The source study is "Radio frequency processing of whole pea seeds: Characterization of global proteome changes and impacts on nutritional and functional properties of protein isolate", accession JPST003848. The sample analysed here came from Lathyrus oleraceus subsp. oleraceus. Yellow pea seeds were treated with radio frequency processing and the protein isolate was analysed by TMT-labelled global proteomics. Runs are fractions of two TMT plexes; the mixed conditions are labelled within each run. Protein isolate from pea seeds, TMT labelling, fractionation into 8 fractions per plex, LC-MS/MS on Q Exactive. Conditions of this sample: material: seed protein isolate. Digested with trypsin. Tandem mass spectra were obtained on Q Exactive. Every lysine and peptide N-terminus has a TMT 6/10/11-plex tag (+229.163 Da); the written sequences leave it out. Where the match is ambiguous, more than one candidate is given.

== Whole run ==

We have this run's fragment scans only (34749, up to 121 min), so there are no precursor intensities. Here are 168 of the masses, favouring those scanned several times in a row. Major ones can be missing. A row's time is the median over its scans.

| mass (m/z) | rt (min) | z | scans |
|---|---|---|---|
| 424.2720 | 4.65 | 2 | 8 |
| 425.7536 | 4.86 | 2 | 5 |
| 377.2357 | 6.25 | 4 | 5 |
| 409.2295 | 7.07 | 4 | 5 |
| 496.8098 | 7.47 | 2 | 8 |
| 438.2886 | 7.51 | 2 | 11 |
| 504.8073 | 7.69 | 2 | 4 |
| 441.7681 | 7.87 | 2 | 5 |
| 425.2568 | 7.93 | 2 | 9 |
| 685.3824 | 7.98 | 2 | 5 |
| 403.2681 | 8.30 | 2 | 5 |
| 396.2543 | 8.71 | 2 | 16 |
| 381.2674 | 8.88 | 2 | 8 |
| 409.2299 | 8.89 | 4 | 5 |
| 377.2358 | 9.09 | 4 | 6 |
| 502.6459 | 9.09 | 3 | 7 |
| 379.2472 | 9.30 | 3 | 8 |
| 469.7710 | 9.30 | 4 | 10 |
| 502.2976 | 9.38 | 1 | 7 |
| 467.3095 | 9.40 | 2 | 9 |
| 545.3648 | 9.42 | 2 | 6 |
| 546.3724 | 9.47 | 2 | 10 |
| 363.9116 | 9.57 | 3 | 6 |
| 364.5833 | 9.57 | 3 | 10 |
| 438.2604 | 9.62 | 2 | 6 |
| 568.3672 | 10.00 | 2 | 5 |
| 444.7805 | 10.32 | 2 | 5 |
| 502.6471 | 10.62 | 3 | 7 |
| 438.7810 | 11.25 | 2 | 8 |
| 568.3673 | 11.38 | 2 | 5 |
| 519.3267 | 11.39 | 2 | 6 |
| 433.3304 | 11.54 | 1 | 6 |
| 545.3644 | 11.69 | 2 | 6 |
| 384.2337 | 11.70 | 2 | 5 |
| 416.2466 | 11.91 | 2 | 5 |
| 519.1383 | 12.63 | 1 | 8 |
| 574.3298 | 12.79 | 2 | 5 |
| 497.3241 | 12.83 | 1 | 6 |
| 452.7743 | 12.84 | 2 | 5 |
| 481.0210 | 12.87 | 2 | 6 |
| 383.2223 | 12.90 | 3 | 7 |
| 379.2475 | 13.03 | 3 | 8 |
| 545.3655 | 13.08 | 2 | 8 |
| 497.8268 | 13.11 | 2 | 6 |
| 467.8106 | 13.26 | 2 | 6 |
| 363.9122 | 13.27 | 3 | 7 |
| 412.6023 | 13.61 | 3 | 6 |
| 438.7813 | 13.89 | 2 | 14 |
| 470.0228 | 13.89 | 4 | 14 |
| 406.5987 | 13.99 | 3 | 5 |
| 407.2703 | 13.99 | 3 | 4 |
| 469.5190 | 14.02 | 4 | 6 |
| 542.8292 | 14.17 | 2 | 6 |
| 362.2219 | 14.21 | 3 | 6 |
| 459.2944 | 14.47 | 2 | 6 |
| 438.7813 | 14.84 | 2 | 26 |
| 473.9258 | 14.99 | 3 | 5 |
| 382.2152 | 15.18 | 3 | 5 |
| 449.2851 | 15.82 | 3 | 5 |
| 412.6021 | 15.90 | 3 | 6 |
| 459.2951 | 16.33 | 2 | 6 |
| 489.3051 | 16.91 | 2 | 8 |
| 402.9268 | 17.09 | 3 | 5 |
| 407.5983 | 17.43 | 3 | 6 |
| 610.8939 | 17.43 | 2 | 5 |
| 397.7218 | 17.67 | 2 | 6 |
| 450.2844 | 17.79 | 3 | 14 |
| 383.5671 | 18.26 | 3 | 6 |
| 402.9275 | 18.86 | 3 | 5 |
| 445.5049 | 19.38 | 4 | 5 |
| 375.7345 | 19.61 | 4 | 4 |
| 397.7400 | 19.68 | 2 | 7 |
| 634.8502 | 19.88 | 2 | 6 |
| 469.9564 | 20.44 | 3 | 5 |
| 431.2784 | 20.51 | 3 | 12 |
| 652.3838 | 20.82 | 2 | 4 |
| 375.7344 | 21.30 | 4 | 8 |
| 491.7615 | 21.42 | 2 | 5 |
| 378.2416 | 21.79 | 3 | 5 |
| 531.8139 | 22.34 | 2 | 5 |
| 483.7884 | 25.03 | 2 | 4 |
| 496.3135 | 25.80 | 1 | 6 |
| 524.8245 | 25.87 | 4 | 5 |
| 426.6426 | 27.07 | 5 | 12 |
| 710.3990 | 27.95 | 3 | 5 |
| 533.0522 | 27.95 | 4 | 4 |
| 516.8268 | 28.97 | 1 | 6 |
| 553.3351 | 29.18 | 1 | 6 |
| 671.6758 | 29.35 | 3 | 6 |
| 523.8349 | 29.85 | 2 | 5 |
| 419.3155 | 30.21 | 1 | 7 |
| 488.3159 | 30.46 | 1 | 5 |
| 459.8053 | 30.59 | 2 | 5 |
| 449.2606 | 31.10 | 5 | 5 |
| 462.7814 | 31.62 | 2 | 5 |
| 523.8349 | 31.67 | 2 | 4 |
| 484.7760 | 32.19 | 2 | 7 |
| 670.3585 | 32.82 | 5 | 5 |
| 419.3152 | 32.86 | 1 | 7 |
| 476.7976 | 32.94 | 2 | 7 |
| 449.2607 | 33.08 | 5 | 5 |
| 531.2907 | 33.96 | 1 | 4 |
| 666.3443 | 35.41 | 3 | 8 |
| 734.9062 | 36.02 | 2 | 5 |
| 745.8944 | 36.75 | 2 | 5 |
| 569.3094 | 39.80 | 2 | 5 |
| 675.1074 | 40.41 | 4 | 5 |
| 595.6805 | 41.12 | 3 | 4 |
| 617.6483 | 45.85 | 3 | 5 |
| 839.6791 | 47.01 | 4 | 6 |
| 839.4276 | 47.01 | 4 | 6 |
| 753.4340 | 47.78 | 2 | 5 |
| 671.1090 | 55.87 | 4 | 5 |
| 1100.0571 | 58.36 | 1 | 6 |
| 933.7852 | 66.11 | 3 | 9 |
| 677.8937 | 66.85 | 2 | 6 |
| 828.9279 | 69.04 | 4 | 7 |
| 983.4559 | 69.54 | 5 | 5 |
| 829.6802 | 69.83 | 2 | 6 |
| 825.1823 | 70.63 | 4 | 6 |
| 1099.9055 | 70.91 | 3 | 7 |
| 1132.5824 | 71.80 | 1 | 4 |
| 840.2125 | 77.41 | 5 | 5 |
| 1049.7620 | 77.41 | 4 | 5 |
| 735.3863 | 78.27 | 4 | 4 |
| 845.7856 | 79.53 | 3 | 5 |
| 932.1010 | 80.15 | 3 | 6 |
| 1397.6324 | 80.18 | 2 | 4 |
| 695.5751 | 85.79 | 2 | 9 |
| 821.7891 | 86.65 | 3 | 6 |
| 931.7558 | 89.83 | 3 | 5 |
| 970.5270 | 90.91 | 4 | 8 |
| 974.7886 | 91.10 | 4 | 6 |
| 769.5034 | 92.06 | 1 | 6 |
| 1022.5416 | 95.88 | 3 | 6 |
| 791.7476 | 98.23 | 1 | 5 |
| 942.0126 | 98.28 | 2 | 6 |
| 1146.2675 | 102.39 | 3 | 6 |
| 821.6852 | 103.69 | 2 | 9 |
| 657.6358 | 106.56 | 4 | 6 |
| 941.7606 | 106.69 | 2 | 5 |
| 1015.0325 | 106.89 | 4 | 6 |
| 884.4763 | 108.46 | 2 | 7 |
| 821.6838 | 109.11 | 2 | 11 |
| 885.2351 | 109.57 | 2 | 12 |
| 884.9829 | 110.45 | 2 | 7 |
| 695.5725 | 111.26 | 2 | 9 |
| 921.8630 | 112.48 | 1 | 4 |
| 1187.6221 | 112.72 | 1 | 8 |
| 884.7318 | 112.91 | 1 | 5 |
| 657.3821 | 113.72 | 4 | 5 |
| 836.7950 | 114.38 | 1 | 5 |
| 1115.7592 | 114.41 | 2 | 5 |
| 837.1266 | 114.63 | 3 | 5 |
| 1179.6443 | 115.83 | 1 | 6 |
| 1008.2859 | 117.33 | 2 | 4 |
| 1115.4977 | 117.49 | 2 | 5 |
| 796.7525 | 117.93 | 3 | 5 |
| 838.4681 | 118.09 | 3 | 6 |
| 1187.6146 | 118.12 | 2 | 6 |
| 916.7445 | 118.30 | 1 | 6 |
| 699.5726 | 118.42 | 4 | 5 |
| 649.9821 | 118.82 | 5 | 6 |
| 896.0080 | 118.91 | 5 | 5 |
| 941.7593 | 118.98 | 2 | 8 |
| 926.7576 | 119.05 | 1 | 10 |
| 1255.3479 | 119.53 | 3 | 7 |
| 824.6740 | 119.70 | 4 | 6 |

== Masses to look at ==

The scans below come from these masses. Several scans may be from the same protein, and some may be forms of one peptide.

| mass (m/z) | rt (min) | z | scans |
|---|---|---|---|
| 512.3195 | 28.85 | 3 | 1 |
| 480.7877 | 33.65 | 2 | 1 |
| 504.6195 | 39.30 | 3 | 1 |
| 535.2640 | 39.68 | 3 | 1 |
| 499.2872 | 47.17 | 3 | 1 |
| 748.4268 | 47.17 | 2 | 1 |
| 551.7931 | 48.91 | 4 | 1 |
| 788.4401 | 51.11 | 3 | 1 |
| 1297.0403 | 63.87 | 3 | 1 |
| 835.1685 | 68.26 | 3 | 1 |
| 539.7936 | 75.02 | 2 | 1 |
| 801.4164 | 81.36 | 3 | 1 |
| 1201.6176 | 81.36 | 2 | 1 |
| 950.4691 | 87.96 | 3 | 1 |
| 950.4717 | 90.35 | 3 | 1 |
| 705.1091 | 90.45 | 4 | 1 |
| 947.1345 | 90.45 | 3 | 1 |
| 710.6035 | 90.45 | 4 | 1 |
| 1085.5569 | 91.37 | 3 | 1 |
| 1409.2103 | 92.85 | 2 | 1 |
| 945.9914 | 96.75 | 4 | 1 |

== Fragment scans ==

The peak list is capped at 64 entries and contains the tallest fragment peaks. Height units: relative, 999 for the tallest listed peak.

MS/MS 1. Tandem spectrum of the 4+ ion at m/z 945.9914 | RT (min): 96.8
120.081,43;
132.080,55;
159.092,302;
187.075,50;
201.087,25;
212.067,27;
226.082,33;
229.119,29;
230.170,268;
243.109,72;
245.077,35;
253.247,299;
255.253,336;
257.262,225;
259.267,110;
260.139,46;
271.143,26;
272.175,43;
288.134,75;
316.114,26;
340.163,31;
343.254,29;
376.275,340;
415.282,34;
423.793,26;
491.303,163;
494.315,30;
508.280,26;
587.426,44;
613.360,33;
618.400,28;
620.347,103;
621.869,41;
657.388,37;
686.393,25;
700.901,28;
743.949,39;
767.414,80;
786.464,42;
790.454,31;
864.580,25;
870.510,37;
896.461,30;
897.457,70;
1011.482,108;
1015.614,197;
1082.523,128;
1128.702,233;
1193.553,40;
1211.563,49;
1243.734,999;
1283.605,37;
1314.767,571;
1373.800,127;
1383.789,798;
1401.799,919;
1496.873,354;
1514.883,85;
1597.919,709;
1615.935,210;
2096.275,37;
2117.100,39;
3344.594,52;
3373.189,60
Best hit: KIEDAIDASITWLDNNQLAEADEFEDK
Confidence in the match: 0.99
From: Mediator of RNA polymerase II transcription subunit 37c (KIW84_035583, A0A9D4Y742)
Fragment annotation: 120.081 immonium F, 159.092 immonium W, 201.087 internal AE, 229.119 internal ID, 230.170 tag ion, 243.109 internal NQ, 245.077 internal ED, 260.139 internal TW-CO, 288.134 internal TW, 316.114 internal EDA, 376.275 y1, 415.282 b3++, 491.303 y2, 587.426 b1, 613.360 b7-H2O++, 620.347 y3, 767.414 y4, 896.461 y5, 1011.482 y6, 1015.614 b5, 1082.523 y7, 1128.702 b6, 1193.553 y8-H2O, 1211.563 y8, 1243.734 b7, 1314.767 b8, 1373.800 a9, 1383.789 b9-H2O, 1401.799 b9, 1496.873 b10-H2O, 1514.883 b10, 1597.919 b11-H2O, 1615.935 b11

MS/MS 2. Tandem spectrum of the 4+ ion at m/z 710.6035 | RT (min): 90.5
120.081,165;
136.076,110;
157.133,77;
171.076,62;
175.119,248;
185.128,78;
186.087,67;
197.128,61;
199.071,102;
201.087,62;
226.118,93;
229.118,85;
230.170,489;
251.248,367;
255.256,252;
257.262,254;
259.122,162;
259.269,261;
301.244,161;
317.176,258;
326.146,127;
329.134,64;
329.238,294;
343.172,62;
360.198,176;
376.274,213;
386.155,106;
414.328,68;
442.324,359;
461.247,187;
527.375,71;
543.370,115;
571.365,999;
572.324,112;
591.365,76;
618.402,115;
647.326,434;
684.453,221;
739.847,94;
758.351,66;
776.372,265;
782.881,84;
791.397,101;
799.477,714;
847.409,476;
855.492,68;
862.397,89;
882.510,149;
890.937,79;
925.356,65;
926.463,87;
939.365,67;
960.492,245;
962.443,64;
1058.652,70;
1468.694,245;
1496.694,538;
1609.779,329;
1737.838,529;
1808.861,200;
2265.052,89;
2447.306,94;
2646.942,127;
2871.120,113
Best hit: VLELDTESDGGEIQAALAEWTGQR + a sodium ion in place of a proton (+21.982 Da) (site open)
Confidence in the match: 0.90
From: Glutaredoxin (KIW84_053388, A0A9D5AG68)
Fragment annotation: 157.133 internal AL-CO, 175.119 y1, 185.128 internal AL, 186.087 internal GQ, 201.087 internal AE, 229.118 internal LD, 230.170 tag ion, 301.244 a1, 329.238 b1, 343.172 y3-NH3, 360.198 y3, 414.328 a2, 442.324 b2, 461.247 y4, 543.370 a3, 571.365 b3, 647.326 y5, 684.453 b4, 776.372 y6, 799.477 b5, 847.409 y7, 862.397 y16++, 882.510 b6-H2O, 960.492 y8, 1468.694 a12, 1496.694 b12, 1609.779 b13, 1737.838 b14, 1808.861 b15

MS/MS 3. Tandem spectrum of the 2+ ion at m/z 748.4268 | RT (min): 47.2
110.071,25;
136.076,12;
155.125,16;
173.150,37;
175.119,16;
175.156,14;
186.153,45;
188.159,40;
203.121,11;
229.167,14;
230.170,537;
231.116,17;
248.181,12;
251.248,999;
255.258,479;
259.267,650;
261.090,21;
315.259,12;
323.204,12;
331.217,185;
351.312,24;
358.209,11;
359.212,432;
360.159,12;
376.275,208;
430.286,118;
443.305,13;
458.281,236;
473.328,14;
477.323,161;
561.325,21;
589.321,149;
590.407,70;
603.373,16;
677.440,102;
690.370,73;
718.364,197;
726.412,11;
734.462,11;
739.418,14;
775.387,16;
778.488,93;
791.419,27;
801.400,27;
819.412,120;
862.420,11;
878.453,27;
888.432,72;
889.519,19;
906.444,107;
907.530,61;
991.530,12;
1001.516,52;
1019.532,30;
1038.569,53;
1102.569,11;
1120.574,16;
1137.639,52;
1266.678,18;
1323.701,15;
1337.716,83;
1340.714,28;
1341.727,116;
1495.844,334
Best hit: EVMETSLTK
Confidence in the match: 0.99
From: Glutaredoxin (KIW84_053388, A0A9D5AG68)
Fragment annotation: 203.121 internal VM-CO, 230.170 tag ion, 231.116 internal VM, 261.090 internal ME, 331.217 a1, 359.212 b1, 360.159 internal VME, 376.275 y1, 430.286 a2, 458.281 b2, 477.323 y2, 561.325 a3, 589.321 b3, 590.407 y3, 677.440 y4, 690.370 a4, 718.364 b4, 739.418 precursor-H2O++, 778.488 y5, 791.419 a5, 801.400 b5-H2O, 819.412 b5, 878.453 a6, 888.432 b6-H2O, 889.519 y6-H2O, 906.444 b6, 907.530 y6, 991.530 a7, 1001.516 b7-H2O, 1019.532 b7, 1038.569 y7, 1102.569 b8-H2O, 1120.574 b8, 1137.639 y8, 1495.844 precursor

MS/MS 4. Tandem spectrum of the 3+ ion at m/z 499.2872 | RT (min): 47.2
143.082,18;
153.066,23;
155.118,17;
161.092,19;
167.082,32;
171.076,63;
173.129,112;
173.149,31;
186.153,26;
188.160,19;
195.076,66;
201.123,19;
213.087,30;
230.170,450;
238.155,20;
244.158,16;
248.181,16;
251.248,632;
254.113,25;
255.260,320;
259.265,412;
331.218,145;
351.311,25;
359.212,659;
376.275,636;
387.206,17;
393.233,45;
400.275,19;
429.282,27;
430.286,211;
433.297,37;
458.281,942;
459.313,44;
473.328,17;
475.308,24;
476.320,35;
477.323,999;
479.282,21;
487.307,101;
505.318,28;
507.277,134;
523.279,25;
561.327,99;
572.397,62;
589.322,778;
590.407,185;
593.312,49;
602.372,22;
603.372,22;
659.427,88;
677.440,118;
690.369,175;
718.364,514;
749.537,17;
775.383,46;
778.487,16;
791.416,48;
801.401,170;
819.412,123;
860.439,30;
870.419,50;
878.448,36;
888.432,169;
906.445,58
The same neutral mass as scan 3, in a different charge state and at about the same time. Recurring here: that scan's b4, b5, b6, y1, y2, y3, y4 and y5.
Best hit: EVMETSLTK
Confidence in the match: 0.99
From: Glutaredoxin (KIW84_053388, A0A9D5AG68)
Fragment annotation: 173.129 internal SL-CO, 201.123 internal SL, 230.170 tag ion, 331.218 a1, 359.212 b1, 376.275 y1, 430.286 a2, 458.281 b2, 459.313 y2-H2O, 477.323 y2, 561.327 a3, 572.397 y3-H2O, 589.322 b3, 590.407 y3, 659.427 y4-H2O, 677.440 y4, 690.369 a4, 718.364 b4, 778.487 y5, 791.416 a5, 801.401 b5-H2O, 819.412 b5, 878.448 a6, 888.432 b6-H2O, 906.445 b6

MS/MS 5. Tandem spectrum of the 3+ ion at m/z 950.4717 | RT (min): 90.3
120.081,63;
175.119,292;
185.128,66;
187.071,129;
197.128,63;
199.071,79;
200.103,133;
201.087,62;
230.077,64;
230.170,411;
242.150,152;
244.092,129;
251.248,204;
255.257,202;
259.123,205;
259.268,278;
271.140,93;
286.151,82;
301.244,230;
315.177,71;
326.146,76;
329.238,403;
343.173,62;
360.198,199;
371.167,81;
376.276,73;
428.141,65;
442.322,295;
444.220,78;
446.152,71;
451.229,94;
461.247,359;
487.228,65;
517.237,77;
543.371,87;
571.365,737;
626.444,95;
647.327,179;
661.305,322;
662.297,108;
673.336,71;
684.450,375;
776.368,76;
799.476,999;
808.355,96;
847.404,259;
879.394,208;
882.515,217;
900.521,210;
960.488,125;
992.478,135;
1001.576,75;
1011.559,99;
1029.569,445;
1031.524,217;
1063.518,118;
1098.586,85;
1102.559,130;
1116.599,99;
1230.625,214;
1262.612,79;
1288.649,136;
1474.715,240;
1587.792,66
Best hit: no confident match

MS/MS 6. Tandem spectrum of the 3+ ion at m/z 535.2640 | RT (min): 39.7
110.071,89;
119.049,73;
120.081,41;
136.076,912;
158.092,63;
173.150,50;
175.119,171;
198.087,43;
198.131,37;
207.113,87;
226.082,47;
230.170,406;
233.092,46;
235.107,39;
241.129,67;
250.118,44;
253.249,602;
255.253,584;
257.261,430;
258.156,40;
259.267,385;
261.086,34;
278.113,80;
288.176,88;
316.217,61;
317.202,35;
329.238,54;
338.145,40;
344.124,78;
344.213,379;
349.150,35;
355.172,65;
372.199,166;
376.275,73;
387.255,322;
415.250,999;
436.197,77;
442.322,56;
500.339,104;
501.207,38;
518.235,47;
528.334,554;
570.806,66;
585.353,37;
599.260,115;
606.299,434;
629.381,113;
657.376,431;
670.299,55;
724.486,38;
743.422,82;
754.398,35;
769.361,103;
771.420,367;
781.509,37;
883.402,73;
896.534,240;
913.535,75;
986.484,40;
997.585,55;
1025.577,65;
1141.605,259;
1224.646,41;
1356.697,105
Best hit: NALENYAYNM(ox)R
Confidence in the match: 0.99
From: Mediator of RNA polymerase II transcription subunit 37c (KIW84_035583, A0A9D4Y742)
Fragment annotation: 136.076 immonium Y, 158.092 y1-NH3, 175.119 y1, 207.113 internal YA-CO, 230.170 tag ion, 235.107 internal YA, 250.118 internal NY-CO, 258.156 y2-CH4SO, 278.113 internal NY, 316.217 a1, 344.213 b1, 349.150 internal NYA, 372.199 y3-CH4SO, 387.255 a2, 415.250 b2, 436.197 y3, 500.339 a3, 528.334 b3, 599.260 y4, 606.299 y5-CH4SO, 629.381 a4, 657.376 b4, 670.299 y5, 743.422 a5, 754.398 b5-NH3, 769.361 y6-CH4SO, 771.420 b5, 883.402 y7-CH4SO

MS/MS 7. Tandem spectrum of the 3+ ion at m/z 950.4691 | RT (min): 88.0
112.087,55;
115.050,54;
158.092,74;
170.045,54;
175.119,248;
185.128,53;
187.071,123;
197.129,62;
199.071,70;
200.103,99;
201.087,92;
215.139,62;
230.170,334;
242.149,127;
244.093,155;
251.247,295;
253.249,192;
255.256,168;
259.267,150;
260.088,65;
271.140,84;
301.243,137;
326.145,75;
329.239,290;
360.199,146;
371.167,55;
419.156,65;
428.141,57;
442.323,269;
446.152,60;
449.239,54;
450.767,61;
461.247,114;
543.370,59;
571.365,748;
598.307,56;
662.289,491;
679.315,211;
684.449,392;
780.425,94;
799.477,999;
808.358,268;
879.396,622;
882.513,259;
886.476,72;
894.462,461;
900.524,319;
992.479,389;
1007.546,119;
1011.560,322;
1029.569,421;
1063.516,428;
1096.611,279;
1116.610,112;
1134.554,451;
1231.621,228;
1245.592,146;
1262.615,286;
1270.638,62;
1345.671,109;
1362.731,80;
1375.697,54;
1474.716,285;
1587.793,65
Relative to scan 2, the neutral mass is about 10.00 Da heavier. The peaks in common include scan 2's b1, b2, b3, b4, b5, y1, y3 and y4.
Best hit: VLELDTESDGGEIQAALAEW(diox)TGQR
Confidence in the match: 0.90
From: Glutaredoxin (KIW84_053388, A0A9D5AG68)
Fragment annotation: 112.087 immonium R-NH3, 115.050 internal GG, 158.092 y1-NH3, 175.119 y1, 185.128 internal AL, 187.071 internal GE, 200.103 internal QA, 201.087 internal AE, 230.170 tag ion, 242.149 internal IQ, 244.093 internal GGE, 260.088 internal SDG, 271.140 internal QAA, 301.243 a1, 329.239 b1, 360.199 y3, 419.156 internal AEW(diox), 442.323 b2, 461.247 y4, 543.370 a3, 571.365 b3, 662.289 y5-NH3, 679.315 y5, 684.449 b4, 799.477 b5, 808.358 y6, 879.396 y7, 882.513 b6-H2O, 900.524 b6, 992.479 y8, 1011.560 b7-H2O, 1029.569 b7, 1063.516 y9, 1134.554 y10, 1231.621 b9, 1245.592 y11-NH3, 1262.615 y11, 1270.638 b10-H2O, 1345.671 b11, 1375.697 y12, 1474.716 b12, 1587.793 b13

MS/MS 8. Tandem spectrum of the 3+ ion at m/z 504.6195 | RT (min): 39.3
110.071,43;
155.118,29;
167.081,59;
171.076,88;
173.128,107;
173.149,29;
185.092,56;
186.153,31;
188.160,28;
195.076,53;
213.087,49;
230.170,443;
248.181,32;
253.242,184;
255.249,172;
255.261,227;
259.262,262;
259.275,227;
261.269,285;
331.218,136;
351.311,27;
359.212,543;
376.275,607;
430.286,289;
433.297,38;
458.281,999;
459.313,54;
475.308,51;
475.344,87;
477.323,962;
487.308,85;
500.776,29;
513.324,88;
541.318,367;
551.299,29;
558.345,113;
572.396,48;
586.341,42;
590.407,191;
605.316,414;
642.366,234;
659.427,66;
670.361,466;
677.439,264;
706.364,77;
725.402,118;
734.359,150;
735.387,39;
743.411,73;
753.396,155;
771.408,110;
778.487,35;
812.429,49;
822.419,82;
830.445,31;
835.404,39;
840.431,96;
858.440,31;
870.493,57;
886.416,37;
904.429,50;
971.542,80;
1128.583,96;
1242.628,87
Relative to scan 4, this peptide measures about 16.00 Da heavier. Shared peaks include that scan's b1, b2, y1, y2, y3, y4 and y5. Shifted by that mass: that scan's b3 to 605.316, b4 to 734.359, b5 to 835.404.
Best hit: EVM(ox)ETSLTK
Confidence in the match: 0.99
From: Glutaredoxin (KIW84_053388, A0A9D5AG68)
Fragment annotation: 230.170 tag ion, 331.218 a1, 359.212 b1, 376.275 y1, 430.286 a2, 458.281 b2, 459.313 y2-H2O, 477.323 y2, 541.318 b3-CH4SO, 572.396 y3-H2O, 590.407 y3, 605.316 b3, 659.427 y4-H2O, 670.361 b4-CH4SO, 677.439 y4, 706.364 a4, 734.359 b4, 771.408 b5-CH4SO, 778.487 y5, 835.404 b5, 858.440 b6-CH4SO, 904.429 b6-H2O

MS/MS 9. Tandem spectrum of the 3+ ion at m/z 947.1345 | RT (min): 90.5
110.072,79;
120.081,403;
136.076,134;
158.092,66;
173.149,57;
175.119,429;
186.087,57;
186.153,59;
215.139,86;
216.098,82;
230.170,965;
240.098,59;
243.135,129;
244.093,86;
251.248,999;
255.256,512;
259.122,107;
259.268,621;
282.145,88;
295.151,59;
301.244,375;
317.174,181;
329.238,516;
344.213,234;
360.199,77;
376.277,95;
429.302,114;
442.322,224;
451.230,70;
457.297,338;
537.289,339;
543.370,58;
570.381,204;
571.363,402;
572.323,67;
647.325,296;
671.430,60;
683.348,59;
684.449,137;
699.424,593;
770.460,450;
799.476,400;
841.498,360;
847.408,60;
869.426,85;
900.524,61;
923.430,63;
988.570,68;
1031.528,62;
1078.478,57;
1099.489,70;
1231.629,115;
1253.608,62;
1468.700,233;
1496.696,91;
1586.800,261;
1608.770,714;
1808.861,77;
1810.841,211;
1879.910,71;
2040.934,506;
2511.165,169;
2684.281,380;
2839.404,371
The same neutral mass as scan 2, at another charge and at about the same time. Shared peaks include that scan's b4, b5, b12, b15, y1, y3, y5 and y7.
Best hit: VLELDTESDGGEIQAALAEWTGQR with a sodium ion in place of a proton (+21.982 Da) (unlocalised)
Confidence in the match: 0.90
From: Glutaredoxin (KIW84_053388, A0A9D5AG68)
Fragment annotation: 158.092 y1-NH3, 175.119 y1, 230.170 tag ion, 301.244 a1, 329.238 b1, 360.199 y3, 442.322 b2, 543.370 a3, 571.363 b3, 647.325 y5, 684.449 b4, 799.476 b5, 847.408 y7, 900.524 b6, 1031.528 y9, 1078.478 y20++, 1231.629 b9, 1468.700 a12, 1496.696 b12, 1608.770 y15, 1808.861 b15, 1810.841 y17, 1879.910 b16, 2040.934 y19, 2511.165 y23, 2839.404 precursor

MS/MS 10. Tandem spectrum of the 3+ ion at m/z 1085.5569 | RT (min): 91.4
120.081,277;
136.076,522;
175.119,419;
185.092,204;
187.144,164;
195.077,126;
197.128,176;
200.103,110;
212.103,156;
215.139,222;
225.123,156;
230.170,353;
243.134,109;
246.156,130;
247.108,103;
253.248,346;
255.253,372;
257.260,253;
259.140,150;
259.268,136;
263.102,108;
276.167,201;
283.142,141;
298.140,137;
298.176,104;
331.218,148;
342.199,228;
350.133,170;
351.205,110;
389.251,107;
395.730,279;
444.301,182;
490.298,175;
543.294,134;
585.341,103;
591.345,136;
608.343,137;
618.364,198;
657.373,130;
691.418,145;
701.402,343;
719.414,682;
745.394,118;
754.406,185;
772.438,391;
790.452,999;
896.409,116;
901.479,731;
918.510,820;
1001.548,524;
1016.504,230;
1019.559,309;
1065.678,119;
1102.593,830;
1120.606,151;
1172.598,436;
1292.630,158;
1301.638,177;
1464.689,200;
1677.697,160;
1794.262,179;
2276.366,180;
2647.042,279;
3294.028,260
Best hit: TLSSTAQTTIEIDSLYEGVDFYTTITR
Confidence in the match: 0.99
From: Mediator of RNA polymerase II transcription subunit 37c (KIW84_035583, A0A9D4Y742)
Fragment annotation: 120.081 immonium F, 136.076 immonium Y, 175.119 y1, 187.144 internal TI-CO, 197.128 internal TI-H2O, 200.103 internal AQ, 215.139 internal TI, 225.123 internal IE-H2O, 230.170 tag ion, 243.134 internal IE, 259.140 y2-NH3, 263.102 internal DF, 276.167 y2, 331.218 b1, 350.133 internal YEG, 389.251 y3, 444.301 b2, 490.298 y4, 591.345 y5, 618.364 b4, 691.418 a5, 701.402 b5-H2O, 719.414 b5, 754.406 y6, 772.438 b6-H2O, 790.452 b6, 901.479 y7, 918.510 b7, 1001.548 b8-H2O, 1016.504 y8, 1019.559 b8, 1102.593 b9-H2O, 1120.606 b9, 1172.598 y10, 1301.638 y11, 1464.689 y12

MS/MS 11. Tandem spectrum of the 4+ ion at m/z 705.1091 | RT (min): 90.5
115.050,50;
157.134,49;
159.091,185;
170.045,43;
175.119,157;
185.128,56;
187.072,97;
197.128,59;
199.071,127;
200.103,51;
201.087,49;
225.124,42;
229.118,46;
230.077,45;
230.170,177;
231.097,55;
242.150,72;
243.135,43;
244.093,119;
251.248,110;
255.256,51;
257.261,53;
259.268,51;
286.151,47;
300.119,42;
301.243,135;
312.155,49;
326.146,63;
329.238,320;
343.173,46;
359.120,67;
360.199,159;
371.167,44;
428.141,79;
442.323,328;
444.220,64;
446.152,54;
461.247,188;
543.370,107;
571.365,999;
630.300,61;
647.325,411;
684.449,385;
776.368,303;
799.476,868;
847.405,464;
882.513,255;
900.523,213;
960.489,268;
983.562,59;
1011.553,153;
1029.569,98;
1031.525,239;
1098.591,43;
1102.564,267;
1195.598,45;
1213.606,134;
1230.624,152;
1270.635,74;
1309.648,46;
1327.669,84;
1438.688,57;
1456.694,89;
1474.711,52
Relative to scan 9, the neutral mass is about 21.97 Da lighter. The peaks in common include that scan's b4, b5, b6, y1, y3, y5, y7 and y9. Moved by the same mass: that scan's b12 to 1474.711.
Best hit: VLELDTESDGGEIQAALAEWTGQR
Confidence in the match: 0.99
From: Glutaredoxin (KIW84_053388, A0A9D5AG68)
Fragment annotation: 115.050 internal GG, 157.134 internal AL-CO, 159.091 immonium W, 175.119 y1, 185.128 internal AL, 187.072 internal GE, 200.103 internal QA, 201.087 internal AE, 225.124 internal LE-H2O, 229.118 internal LD, 230.077 internal DGG, 230.170 tag ion, 231.097 internal TE, 242.150 internal IQ, 243.135 internal LE, 244.093 internal GGE, 286.151 y2-NH3, 301.243 a1, 329.238 b1, 343.173 y3-NH3, 359.120 internal DGGE, 360.199 y3, 442.323 b2, 444.220 y4-NH3, 461.247 y4, 543.370 a3, 571.365 b3, 630.300 y5-NH3, 647.325 y5, 684.449 b4, 776.368 y6, 799.476 b5, 847.405 y7, 882.513 b6-H2O, 900.523 b6, 960.489 y8, 1011.553 b7-H2O, 1029.569 b7, 1031.525 y9, 1098.591 b8-H2O, 1102.564 y10, 1213.606 b9-H2O, 1230.624 y11, 1270.635 b10-H2O, 1327.669 b11-H2O, 1456.694 b12-H2O, 1474.711 b12

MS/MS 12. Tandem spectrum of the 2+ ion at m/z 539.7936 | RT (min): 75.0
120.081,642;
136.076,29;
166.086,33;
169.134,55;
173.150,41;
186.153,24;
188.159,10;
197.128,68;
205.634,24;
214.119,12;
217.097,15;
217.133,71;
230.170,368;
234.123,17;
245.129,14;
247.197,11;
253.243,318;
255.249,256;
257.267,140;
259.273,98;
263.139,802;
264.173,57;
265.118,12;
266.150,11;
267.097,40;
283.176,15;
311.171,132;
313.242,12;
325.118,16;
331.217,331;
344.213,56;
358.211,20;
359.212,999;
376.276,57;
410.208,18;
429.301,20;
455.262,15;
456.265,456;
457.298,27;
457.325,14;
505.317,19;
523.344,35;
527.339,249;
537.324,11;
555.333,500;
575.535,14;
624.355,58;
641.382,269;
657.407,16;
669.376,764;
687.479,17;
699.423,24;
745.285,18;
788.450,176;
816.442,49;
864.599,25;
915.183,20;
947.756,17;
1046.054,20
Best hit: EPVNFPF
Confidence in the match: 0.99
From: 2-oxoglutarate dehydrogenase, mitochondrial (KIW84_035600, A0A9D4Y1Z3)
Fragment annotation: 120.081 immonium F, 166.086 y1, 169.134 internal PV-CO, 197.128 internal PV, 214.119 internal VN, 230.170 tag ion, 245.129 y2-H2O, 263.139 y2, 311.171 internal PVN, 331.217 a1, 359.212 b1, 410.208 y3, 456.265 b2, 527.339 a3, 537.324 b3-H2O, 555.333 b3, 641.382 a4, 669.376 b4, 788.450 a5, 816.442 b5

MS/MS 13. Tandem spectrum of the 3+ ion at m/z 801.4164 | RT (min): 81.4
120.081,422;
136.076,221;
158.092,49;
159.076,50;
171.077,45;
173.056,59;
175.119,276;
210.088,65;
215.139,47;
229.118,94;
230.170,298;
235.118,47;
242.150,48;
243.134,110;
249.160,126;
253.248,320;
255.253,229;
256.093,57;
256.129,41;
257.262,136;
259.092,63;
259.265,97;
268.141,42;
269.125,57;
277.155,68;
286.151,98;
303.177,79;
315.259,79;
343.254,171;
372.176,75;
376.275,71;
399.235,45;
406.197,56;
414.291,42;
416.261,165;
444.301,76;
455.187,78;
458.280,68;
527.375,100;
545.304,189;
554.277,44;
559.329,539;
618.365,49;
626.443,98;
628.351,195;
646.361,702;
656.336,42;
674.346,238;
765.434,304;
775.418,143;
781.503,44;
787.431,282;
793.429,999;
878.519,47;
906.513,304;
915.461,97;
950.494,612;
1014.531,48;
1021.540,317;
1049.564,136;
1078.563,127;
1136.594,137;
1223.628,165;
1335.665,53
Best hit: LTDSFLDGTSSVYLEELQR
Confidence in the match: 0.99
From: 2-oxoglutarate dehydrogenase, mitochondrial (KIW84_035600, A0A9D4Y1Z3)
Fragment annotation: 120.081 immonium F, 136.076 immonium Y, 158.092 y1-NH3, 159.076 internal GT, 173.056 internal DG, 175.119 y1, 215.139 internal LE-CO, 229.118 internal LD, 230.170 tag ion, 242.150 internal LQ, 243.134 internal LE, 249.160 internal YL-CO, 259.092 internal EE, 277.155 internal YL, 286.151 y2-NH3, 303.177 y2, 315.259 a1, 343.254 b1, 372.176 internal LEE, 399.235 y3-NH3, 406.197 internal YLE, 416.261 y3, 444.301 b2, 545.304 y4, 559.329 b3, 618.365 a4, 628.351 b4-H2O, 646.361 b4, 656.336 y5-H2O, 674.346 y5, 765.434 a5, 775.418 b5-H2O, 787.431 y6, 793.429 b5, 878.519 a6, 906.513 b6, 950.494 y7, 1021.540 b7, 1049.564 y8, 1078.563 b8, 1136.594 y9, 1223.628 y10, 1335.665 b11-H2O

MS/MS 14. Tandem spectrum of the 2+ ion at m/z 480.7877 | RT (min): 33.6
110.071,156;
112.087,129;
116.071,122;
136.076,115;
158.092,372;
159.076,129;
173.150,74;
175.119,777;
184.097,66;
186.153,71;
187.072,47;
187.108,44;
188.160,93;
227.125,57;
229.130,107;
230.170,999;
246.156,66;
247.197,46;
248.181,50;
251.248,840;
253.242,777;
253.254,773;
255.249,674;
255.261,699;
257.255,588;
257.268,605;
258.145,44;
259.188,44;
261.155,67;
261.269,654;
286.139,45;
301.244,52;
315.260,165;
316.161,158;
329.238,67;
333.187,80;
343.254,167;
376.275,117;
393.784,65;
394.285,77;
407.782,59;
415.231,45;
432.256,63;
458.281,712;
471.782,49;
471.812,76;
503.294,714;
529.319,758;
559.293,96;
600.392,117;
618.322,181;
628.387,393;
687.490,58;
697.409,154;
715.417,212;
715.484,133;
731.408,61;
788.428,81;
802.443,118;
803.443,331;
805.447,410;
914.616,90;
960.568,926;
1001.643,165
Best hit: LDAVSAR
Confidence in the match: 0.99
From: Charged multivesicular body protein 1A (KIW84_058107, A0A9D4X547)
Fragment annotation: 112.087 immonium R-NH3, 158.092 y1-NH3, 175.119 y1, 229.130 y2-NH3, 230.170 tag ion, 246.156 y2, 258.145 internal AVS, 286.139 internal DAV, 315.260 a1, 316.161 y3-NH3, 333.187 y3, 343.254 b1, 415.231 y4-NH3, 432.256 y4, 458.281 b2, 471.782 precursor-H2O++, 503.294 y5, 529.319 b3, 600.392 a4, 618.322 y6, 628.387 b4, 697.409 b5-H2O, 715.417 b5, 960.568 precursor

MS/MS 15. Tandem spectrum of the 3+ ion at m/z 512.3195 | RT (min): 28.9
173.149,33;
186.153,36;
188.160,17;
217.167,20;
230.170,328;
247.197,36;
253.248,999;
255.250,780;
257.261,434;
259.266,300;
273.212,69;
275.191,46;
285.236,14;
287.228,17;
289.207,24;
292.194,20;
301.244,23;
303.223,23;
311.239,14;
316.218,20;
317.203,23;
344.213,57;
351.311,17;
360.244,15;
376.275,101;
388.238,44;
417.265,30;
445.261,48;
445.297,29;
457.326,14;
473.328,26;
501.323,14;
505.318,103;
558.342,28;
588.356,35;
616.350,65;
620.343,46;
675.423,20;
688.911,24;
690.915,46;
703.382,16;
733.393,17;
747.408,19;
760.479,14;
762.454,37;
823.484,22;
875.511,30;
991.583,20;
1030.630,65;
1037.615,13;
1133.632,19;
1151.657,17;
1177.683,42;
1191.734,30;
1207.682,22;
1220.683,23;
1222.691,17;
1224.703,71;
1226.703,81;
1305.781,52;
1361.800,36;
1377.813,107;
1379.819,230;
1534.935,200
Best hit: NTLKDEK
Confidence in the match: 0.45
Not ruled out: NTIKDEK - 0.45
From: Mediator of RNA polymerase II transcription subunit 37c (KIW84_035583, A0A9D4Y742)
Fragment annotation, assuming the first: 230.170 tag ion, 316.218 a1, 344.213 b1, 376.275 y1, 417.265 a2, 445.261 b2, 505.318 y2, 558.342 b3, 620.343 y3, 1030.630 b5, 1191.734 y6, 1534.935 precursor

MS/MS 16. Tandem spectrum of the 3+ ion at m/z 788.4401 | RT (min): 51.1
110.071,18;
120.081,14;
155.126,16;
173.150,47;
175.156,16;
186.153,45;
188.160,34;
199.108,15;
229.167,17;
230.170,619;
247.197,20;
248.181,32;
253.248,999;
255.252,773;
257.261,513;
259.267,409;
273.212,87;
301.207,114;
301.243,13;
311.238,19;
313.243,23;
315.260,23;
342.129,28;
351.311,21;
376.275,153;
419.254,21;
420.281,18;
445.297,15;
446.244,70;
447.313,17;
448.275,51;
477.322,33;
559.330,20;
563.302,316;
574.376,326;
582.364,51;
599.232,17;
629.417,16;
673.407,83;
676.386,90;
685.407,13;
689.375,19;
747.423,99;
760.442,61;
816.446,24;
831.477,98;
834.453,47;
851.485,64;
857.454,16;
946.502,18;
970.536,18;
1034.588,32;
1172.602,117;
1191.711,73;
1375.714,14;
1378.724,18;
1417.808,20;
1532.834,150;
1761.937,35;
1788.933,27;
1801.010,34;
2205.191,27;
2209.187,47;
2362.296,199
Best hit: AFDLASKPEDAGEPTK
Confidence in the match: 0.99
From: NAD(P)-binding domain-containing protein (KIW84_076528, A0A9D5A2H6)
Fragment annotation: 120.081 immonium F, 230.170 tag ion, 273.212 a1, 301.207 b1, 342.129 internal PED, 376.275 y1, 420.281 a2, 448.275 b2, 477.322 y2, 563.302 b3, 574.376 y3, 599.232 internal PEDAGE, 629.417 internal LASK, 676.386 b4, 685.407 y4-H2O, 747.423 b5, 760.442 y5, 816.446 b6-H2O, 831.477 y6, 834.453 b6, 946.502 y7, 1172.602 y9, 1191.711 b7, 1417.808 b9, 1532.834 b10, 1801.010 y13

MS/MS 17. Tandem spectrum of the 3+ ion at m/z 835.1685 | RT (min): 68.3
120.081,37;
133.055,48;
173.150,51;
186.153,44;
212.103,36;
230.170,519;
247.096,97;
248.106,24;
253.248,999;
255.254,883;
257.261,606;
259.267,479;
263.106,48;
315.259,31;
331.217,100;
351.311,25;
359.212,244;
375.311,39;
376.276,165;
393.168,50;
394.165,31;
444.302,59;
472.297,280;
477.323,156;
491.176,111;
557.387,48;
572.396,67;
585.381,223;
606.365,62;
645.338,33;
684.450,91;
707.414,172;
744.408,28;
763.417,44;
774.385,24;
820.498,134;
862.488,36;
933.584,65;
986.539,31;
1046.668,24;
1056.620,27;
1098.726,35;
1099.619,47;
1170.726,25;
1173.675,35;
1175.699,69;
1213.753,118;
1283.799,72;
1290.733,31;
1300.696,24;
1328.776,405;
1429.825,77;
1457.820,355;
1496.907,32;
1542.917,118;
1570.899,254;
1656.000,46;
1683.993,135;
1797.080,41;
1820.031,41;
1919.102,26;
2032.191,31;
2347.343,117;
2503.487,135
Best hit: ELIVGKDDELLLTETK
Confidence in the match: 0.99
From: NAD(P)-binding domain-containing protein (KIW84_076528, A0A9D5A2H6)
Fragment annotation: 230.170 tag ion, 331.217 a1, 359.212 b1, 376.276 y1, 444.302 a2, 472.297 b2, 477.323 y2, 557.387 a3, 585.381 b3, 606.365 y3, 645.338 internal GKDD, 684.450 b4, 707.414 y4, 820.498 y5, 933.584 y6, 1046.668 y7, 1098.726 b6, 1175.699 y8, 1213.753 b7, 1290.733 y9, 1328.776 b8, 1429.825 a9, 1457.820 b9, 1542.917 a10, 1570.899 b10, 1656.000 a11, 1683.993 b11, 1797.080 b12, 1820.031 y12, 1919.102 y13, 2032.191 y14, 2503.487 precursor

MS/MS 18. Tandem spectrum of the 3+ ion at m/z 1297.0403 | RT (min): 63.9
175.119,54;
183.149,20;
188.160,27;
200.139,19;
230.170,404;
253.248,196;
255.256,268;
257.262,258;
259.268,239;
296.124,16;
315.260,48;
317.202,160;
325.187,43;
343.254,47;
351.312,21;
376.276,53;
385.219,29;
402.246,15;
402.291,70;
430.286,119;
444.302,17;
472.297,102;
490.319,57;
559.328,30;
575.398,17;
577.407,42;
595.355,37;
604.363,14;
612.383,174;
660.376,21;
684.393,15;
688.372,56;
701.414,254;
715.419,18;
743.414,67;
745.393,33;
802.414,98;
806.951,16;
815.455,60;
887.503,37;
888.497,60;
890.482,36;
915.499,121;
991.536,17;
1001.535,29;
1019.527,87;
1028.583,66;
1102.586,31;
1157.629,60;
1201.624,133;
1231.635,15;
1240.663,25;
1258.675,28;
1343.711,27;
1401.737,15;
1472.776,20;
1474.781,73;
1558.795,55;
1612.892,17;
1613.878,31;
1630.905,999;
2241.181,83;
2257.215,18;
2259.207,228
Best hit: not identified

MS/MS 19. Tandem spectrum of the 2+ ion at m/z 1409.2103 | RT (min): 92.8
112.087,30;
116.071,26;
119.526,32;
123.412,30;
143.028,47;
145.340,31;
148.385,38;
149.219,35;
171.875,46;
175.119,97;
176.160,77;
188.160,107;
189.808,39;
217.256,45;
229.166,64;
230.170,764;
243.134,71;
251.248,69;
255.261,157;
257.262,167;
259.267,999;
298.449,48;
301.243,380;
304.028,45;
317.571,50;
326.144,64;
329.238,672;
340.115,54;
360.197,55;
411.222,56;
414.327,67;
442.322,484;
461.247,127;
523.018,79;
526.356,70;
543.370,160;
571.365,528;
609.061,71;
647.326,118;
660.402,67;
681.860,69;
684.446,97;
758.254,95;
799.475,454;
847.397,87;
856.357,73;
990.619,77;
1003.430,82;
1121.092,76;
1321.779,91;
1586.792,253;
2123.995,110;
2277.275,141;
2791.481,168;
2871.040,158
The same neutral mass as scan 11, in a different charge state, but 2 min later. The peaks in common include that scan's b3, b4, b5, y1, y3, y4, y5 and y7.
Best hit: VLELDTESDGGEIQAALAEWTGQR
Confidence in the match: 0.90
From: Glutaredoxin (KIW84_053388, A0A9D5AG68)
Fragment annotation: 112.087 immonium R-NH3, 175.119 y1, 230.170 tag ion, 243.134 internal LE, 301.243 a1, 329.238 b1, 360.197 y3, 414.327 a2, 442.322 b2, 461.247 y4, 543.370 a3, 571.365 b3, 647.326 y5, 684.446 b4, 799.475 b5, 847.397 y7, 1586.792 y15

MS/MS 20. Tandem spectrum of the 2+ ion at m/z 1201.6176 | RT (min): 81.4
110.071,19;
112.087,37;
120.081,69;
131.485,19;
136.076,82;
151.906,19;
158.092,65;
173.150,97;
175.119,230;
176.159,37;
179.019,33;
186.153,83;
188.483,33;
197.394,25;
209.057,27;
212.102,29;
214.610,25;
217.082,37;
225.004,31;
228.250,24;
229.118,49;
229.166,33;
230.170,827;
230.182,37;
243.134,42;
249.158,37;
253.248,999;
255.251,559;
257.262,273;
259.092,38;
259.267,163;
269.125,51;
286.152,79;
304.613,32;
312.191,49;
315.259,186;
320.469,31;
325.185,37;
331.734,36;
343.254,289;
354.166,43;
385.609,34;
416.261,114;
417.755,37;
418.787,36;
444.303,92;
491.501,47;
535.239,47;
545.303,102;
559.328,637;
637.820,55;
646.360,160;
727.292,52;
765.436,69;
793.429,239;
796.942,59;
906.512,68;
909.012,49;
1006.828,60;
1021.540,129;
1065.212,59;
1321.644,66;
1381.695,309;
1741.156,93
The same neutral mass as scan 13, at another charge and at about the same time. Shared peaks include scan 13's b3, b4, b5, b6, b7, y1, y3 and y4.
Best hit: LTDSFLDGTSSVYLEELQR
Confidence in the match: 0.99
From: 2-oxoglutarate dehydrogenase, mitochondrial (KIW84_035600, A0A9D4Y1Z3)
Fragment annotation: 112.087 immonium R-NH3, 120.081 immonium F, 136.076 immonium Y, 158.092 y1-NH3, 175.119 y1, 230.170 tag ion, 286.152 y2-NH3, 315.259 a1, 343.254 b1, 416.261 y3, 444.303 b2, 535.239 internal YLEE, 545.303 y4, 559.328 b3, 646.360 b4, 765.436 a5, 793.429 b5, 906.512 b6, 1021.540 b7, 1381.695 y12

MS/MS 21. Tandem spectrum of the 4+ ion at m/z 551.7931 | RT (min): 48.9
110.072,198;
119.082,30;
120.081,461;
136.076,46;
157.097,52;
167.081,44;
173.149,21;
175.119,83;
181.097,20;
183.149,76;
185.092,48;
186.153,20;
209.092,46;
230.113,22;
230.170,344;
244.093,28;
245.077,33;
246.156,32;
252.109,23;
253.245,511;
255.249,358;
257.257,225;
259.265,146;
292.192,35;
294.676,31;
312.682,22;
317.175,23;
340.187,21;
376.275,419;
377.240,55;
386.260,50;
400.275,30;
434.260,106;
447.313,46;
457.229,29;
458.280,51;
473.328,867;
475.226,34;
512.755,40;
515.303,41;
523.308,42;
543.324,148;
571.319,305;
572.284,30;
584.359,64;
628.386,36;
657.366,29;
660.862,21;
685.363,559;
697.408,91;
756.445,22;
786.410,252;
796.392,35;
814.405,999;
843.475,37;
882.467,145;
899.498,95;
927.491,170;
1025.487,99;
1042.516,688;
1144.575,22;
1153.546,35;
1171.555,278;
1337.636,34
Best hit: FGHNEIDEPSFTQPK
Confidence in the match: 0.99
From: 2-oxoglutarate dehydrogenase, mitochondrial (KIW84_035600, A0A9D4Y1Z3)
Fragment annotation: 110.072 immonium H, 120.081 immonium F, 157.097 internal PS-CO, 167.081 internal PS-H2O, 185.092 internal PS, 230.113 internal TQ, 230.170 tag ion, 244.093 internal NE, 245.077 internal DE, 252.109 internal HN, 376.275 y1, 377.240 b1, 434.260 b2, 473.328 y2, 512.755 b7-H2O++, 543.324 a3, 571.319 b3, 584.359 y3-NH3, 657.366 a4, 685.363 b4, 786.410 a5, 796.392 b5-H2O, 814.405 b5, 899.498 a6, 927.491 b6, 1025.487 b7-NH3, 1042.516 b7, 1153.546 b8-H2O, 1171.555 b8, 1337.636 b10-H2O

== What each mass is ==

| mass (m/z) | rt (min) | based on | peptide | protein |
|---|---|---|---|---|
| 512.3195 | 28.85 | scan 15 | NTLKDEK (I or L uncertain) | Mediator of RNA polymerase II transcription subunit 37c (A0A9D4Y742) |
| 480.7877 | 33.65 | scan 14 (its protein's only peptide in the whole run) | LDAVSAR | Charged multivesicular body protein 1A (A0A9D4X547) (rests on one peptide) |
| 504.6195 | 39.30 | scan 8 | EVM(ox)ETSLTK | Glutaredoxin (A0A9D5AG68) |
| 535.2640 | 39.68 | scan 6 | NALENYAYNM(ox)R | Mediator of RNA polymerase II transcription subunit 37c (A0A9D4Y742) |
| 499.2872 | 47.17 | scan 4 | EVMETSLTK | Glutaredoxin (A0A9D5AG68) |
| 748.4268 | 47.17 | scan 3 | EVMETSLTK | Glutaredoxin (A0A9D5AG68) |
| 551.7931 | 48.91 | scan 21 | FGHNEIDEPSFTQPK | 2-oxoglutarate dehydrogenase, mitochondrial (A0A9D4Y1Z3) |
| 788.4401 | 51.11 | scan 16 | AFDLASKPEDAGEPTK | NAD(P)-binding domain-containing protein (A0A9D5A2H6) |
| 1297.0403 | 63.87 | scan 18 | unknown | - |
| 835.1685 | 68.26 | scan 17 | ELIVGKDDELLLTETK | NAD(P)-binding domain-containing protein (A0A9D5A2H6) |
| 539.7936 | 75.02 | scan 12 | EPVNFPF | 2-oxoglutarate dehydrogenase, mitochondrial (A0A9D4Y1Z3) |
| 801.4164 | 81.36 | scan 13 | LTDSFLDGTSSVYLEELQR | 2-oxoglutarate dehydrogenase, mitochondrial (A0A9D4Y1Z3) |
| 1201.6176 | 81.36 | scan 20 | LTDSFLDGTSSVYLEELQR | 2-oxoglutarate dehydrogenase, mitochondrial (A0A9D4Y1Z3) |
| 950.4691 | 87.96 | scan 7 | VLELDTESDGGEIQAALAEW(diox)TGQR | Glutaredoxin (A0A9D5AG68) |
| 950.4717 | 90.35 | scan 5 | unknown | - |
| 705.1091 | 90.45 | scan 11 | VLELDTESDGGEIQAALAEWTGQR | Glutaredoxin (A0A9D5AG68) |
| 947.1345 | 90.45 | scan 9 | VLELDTESDGGEIQAALAEWTGQR with a sodium ion in place of a proton (+21.982 Da) (unlocalised) | Glutaredoxin (A0A9D5AG68) |
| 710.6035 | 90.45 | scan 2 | VLELDTESDGGEIQAALAEWTGQR plus a sodium ion in place of a proton (+21.982 Da), site not determined | Glutaredoxin (A0A9D5AG68) |
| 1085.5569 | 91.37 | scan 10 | TLSSTAQTTIEIDSLYEGVDFYTTITR | Mediator of RNA polymerase II transcription subunit 37c (A0A9D4Y742) |
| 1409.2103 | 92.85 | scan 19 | VLELDTESDGGEIQAALAEWTGQR | Glutaredoxin (A0A9D5AG68) |
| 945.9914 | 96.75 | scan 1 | KIEDAIDASITWLDNNQLAEADEFEDK | Mediator of RNA polymerase II transcription subunit 37c (A0A9D4Y742) |

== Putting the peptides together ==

- Scans 1, 6, 10 and 15: 4 peptides of Mediator of RNA polymerase II transcription subunit 37c (KIW84_035583, A0A9D4Y742). These scans cover residues 279-305, 546-563 and 575-601 of its 647 residues.
- Scans 2, 3, 4, 7, 8, 9, 11 and 19: 2 peptides of Glutaredoxin (KIW84_053388, A0A9D5AG68). These scans cover residues 15-23 and 60-83 of its 127 residues.
- Scans 12, 13, 20 and 21: 3 peptides of 2-oxoglutarate dehydrogenase, mitochondrial (KIW84_035600, A0A9D4Y1Z3). These scans cover residues 64-82, 502-516 and 1017-1023 of its 1023 residues.
- Scans 16 and 17: 2 peptides of NAD(P)-binding domain-containing protein (KIW84_076528, A0A9D5A2H6). These scans cover residues 217-232 and 256-271 of its 284 residues.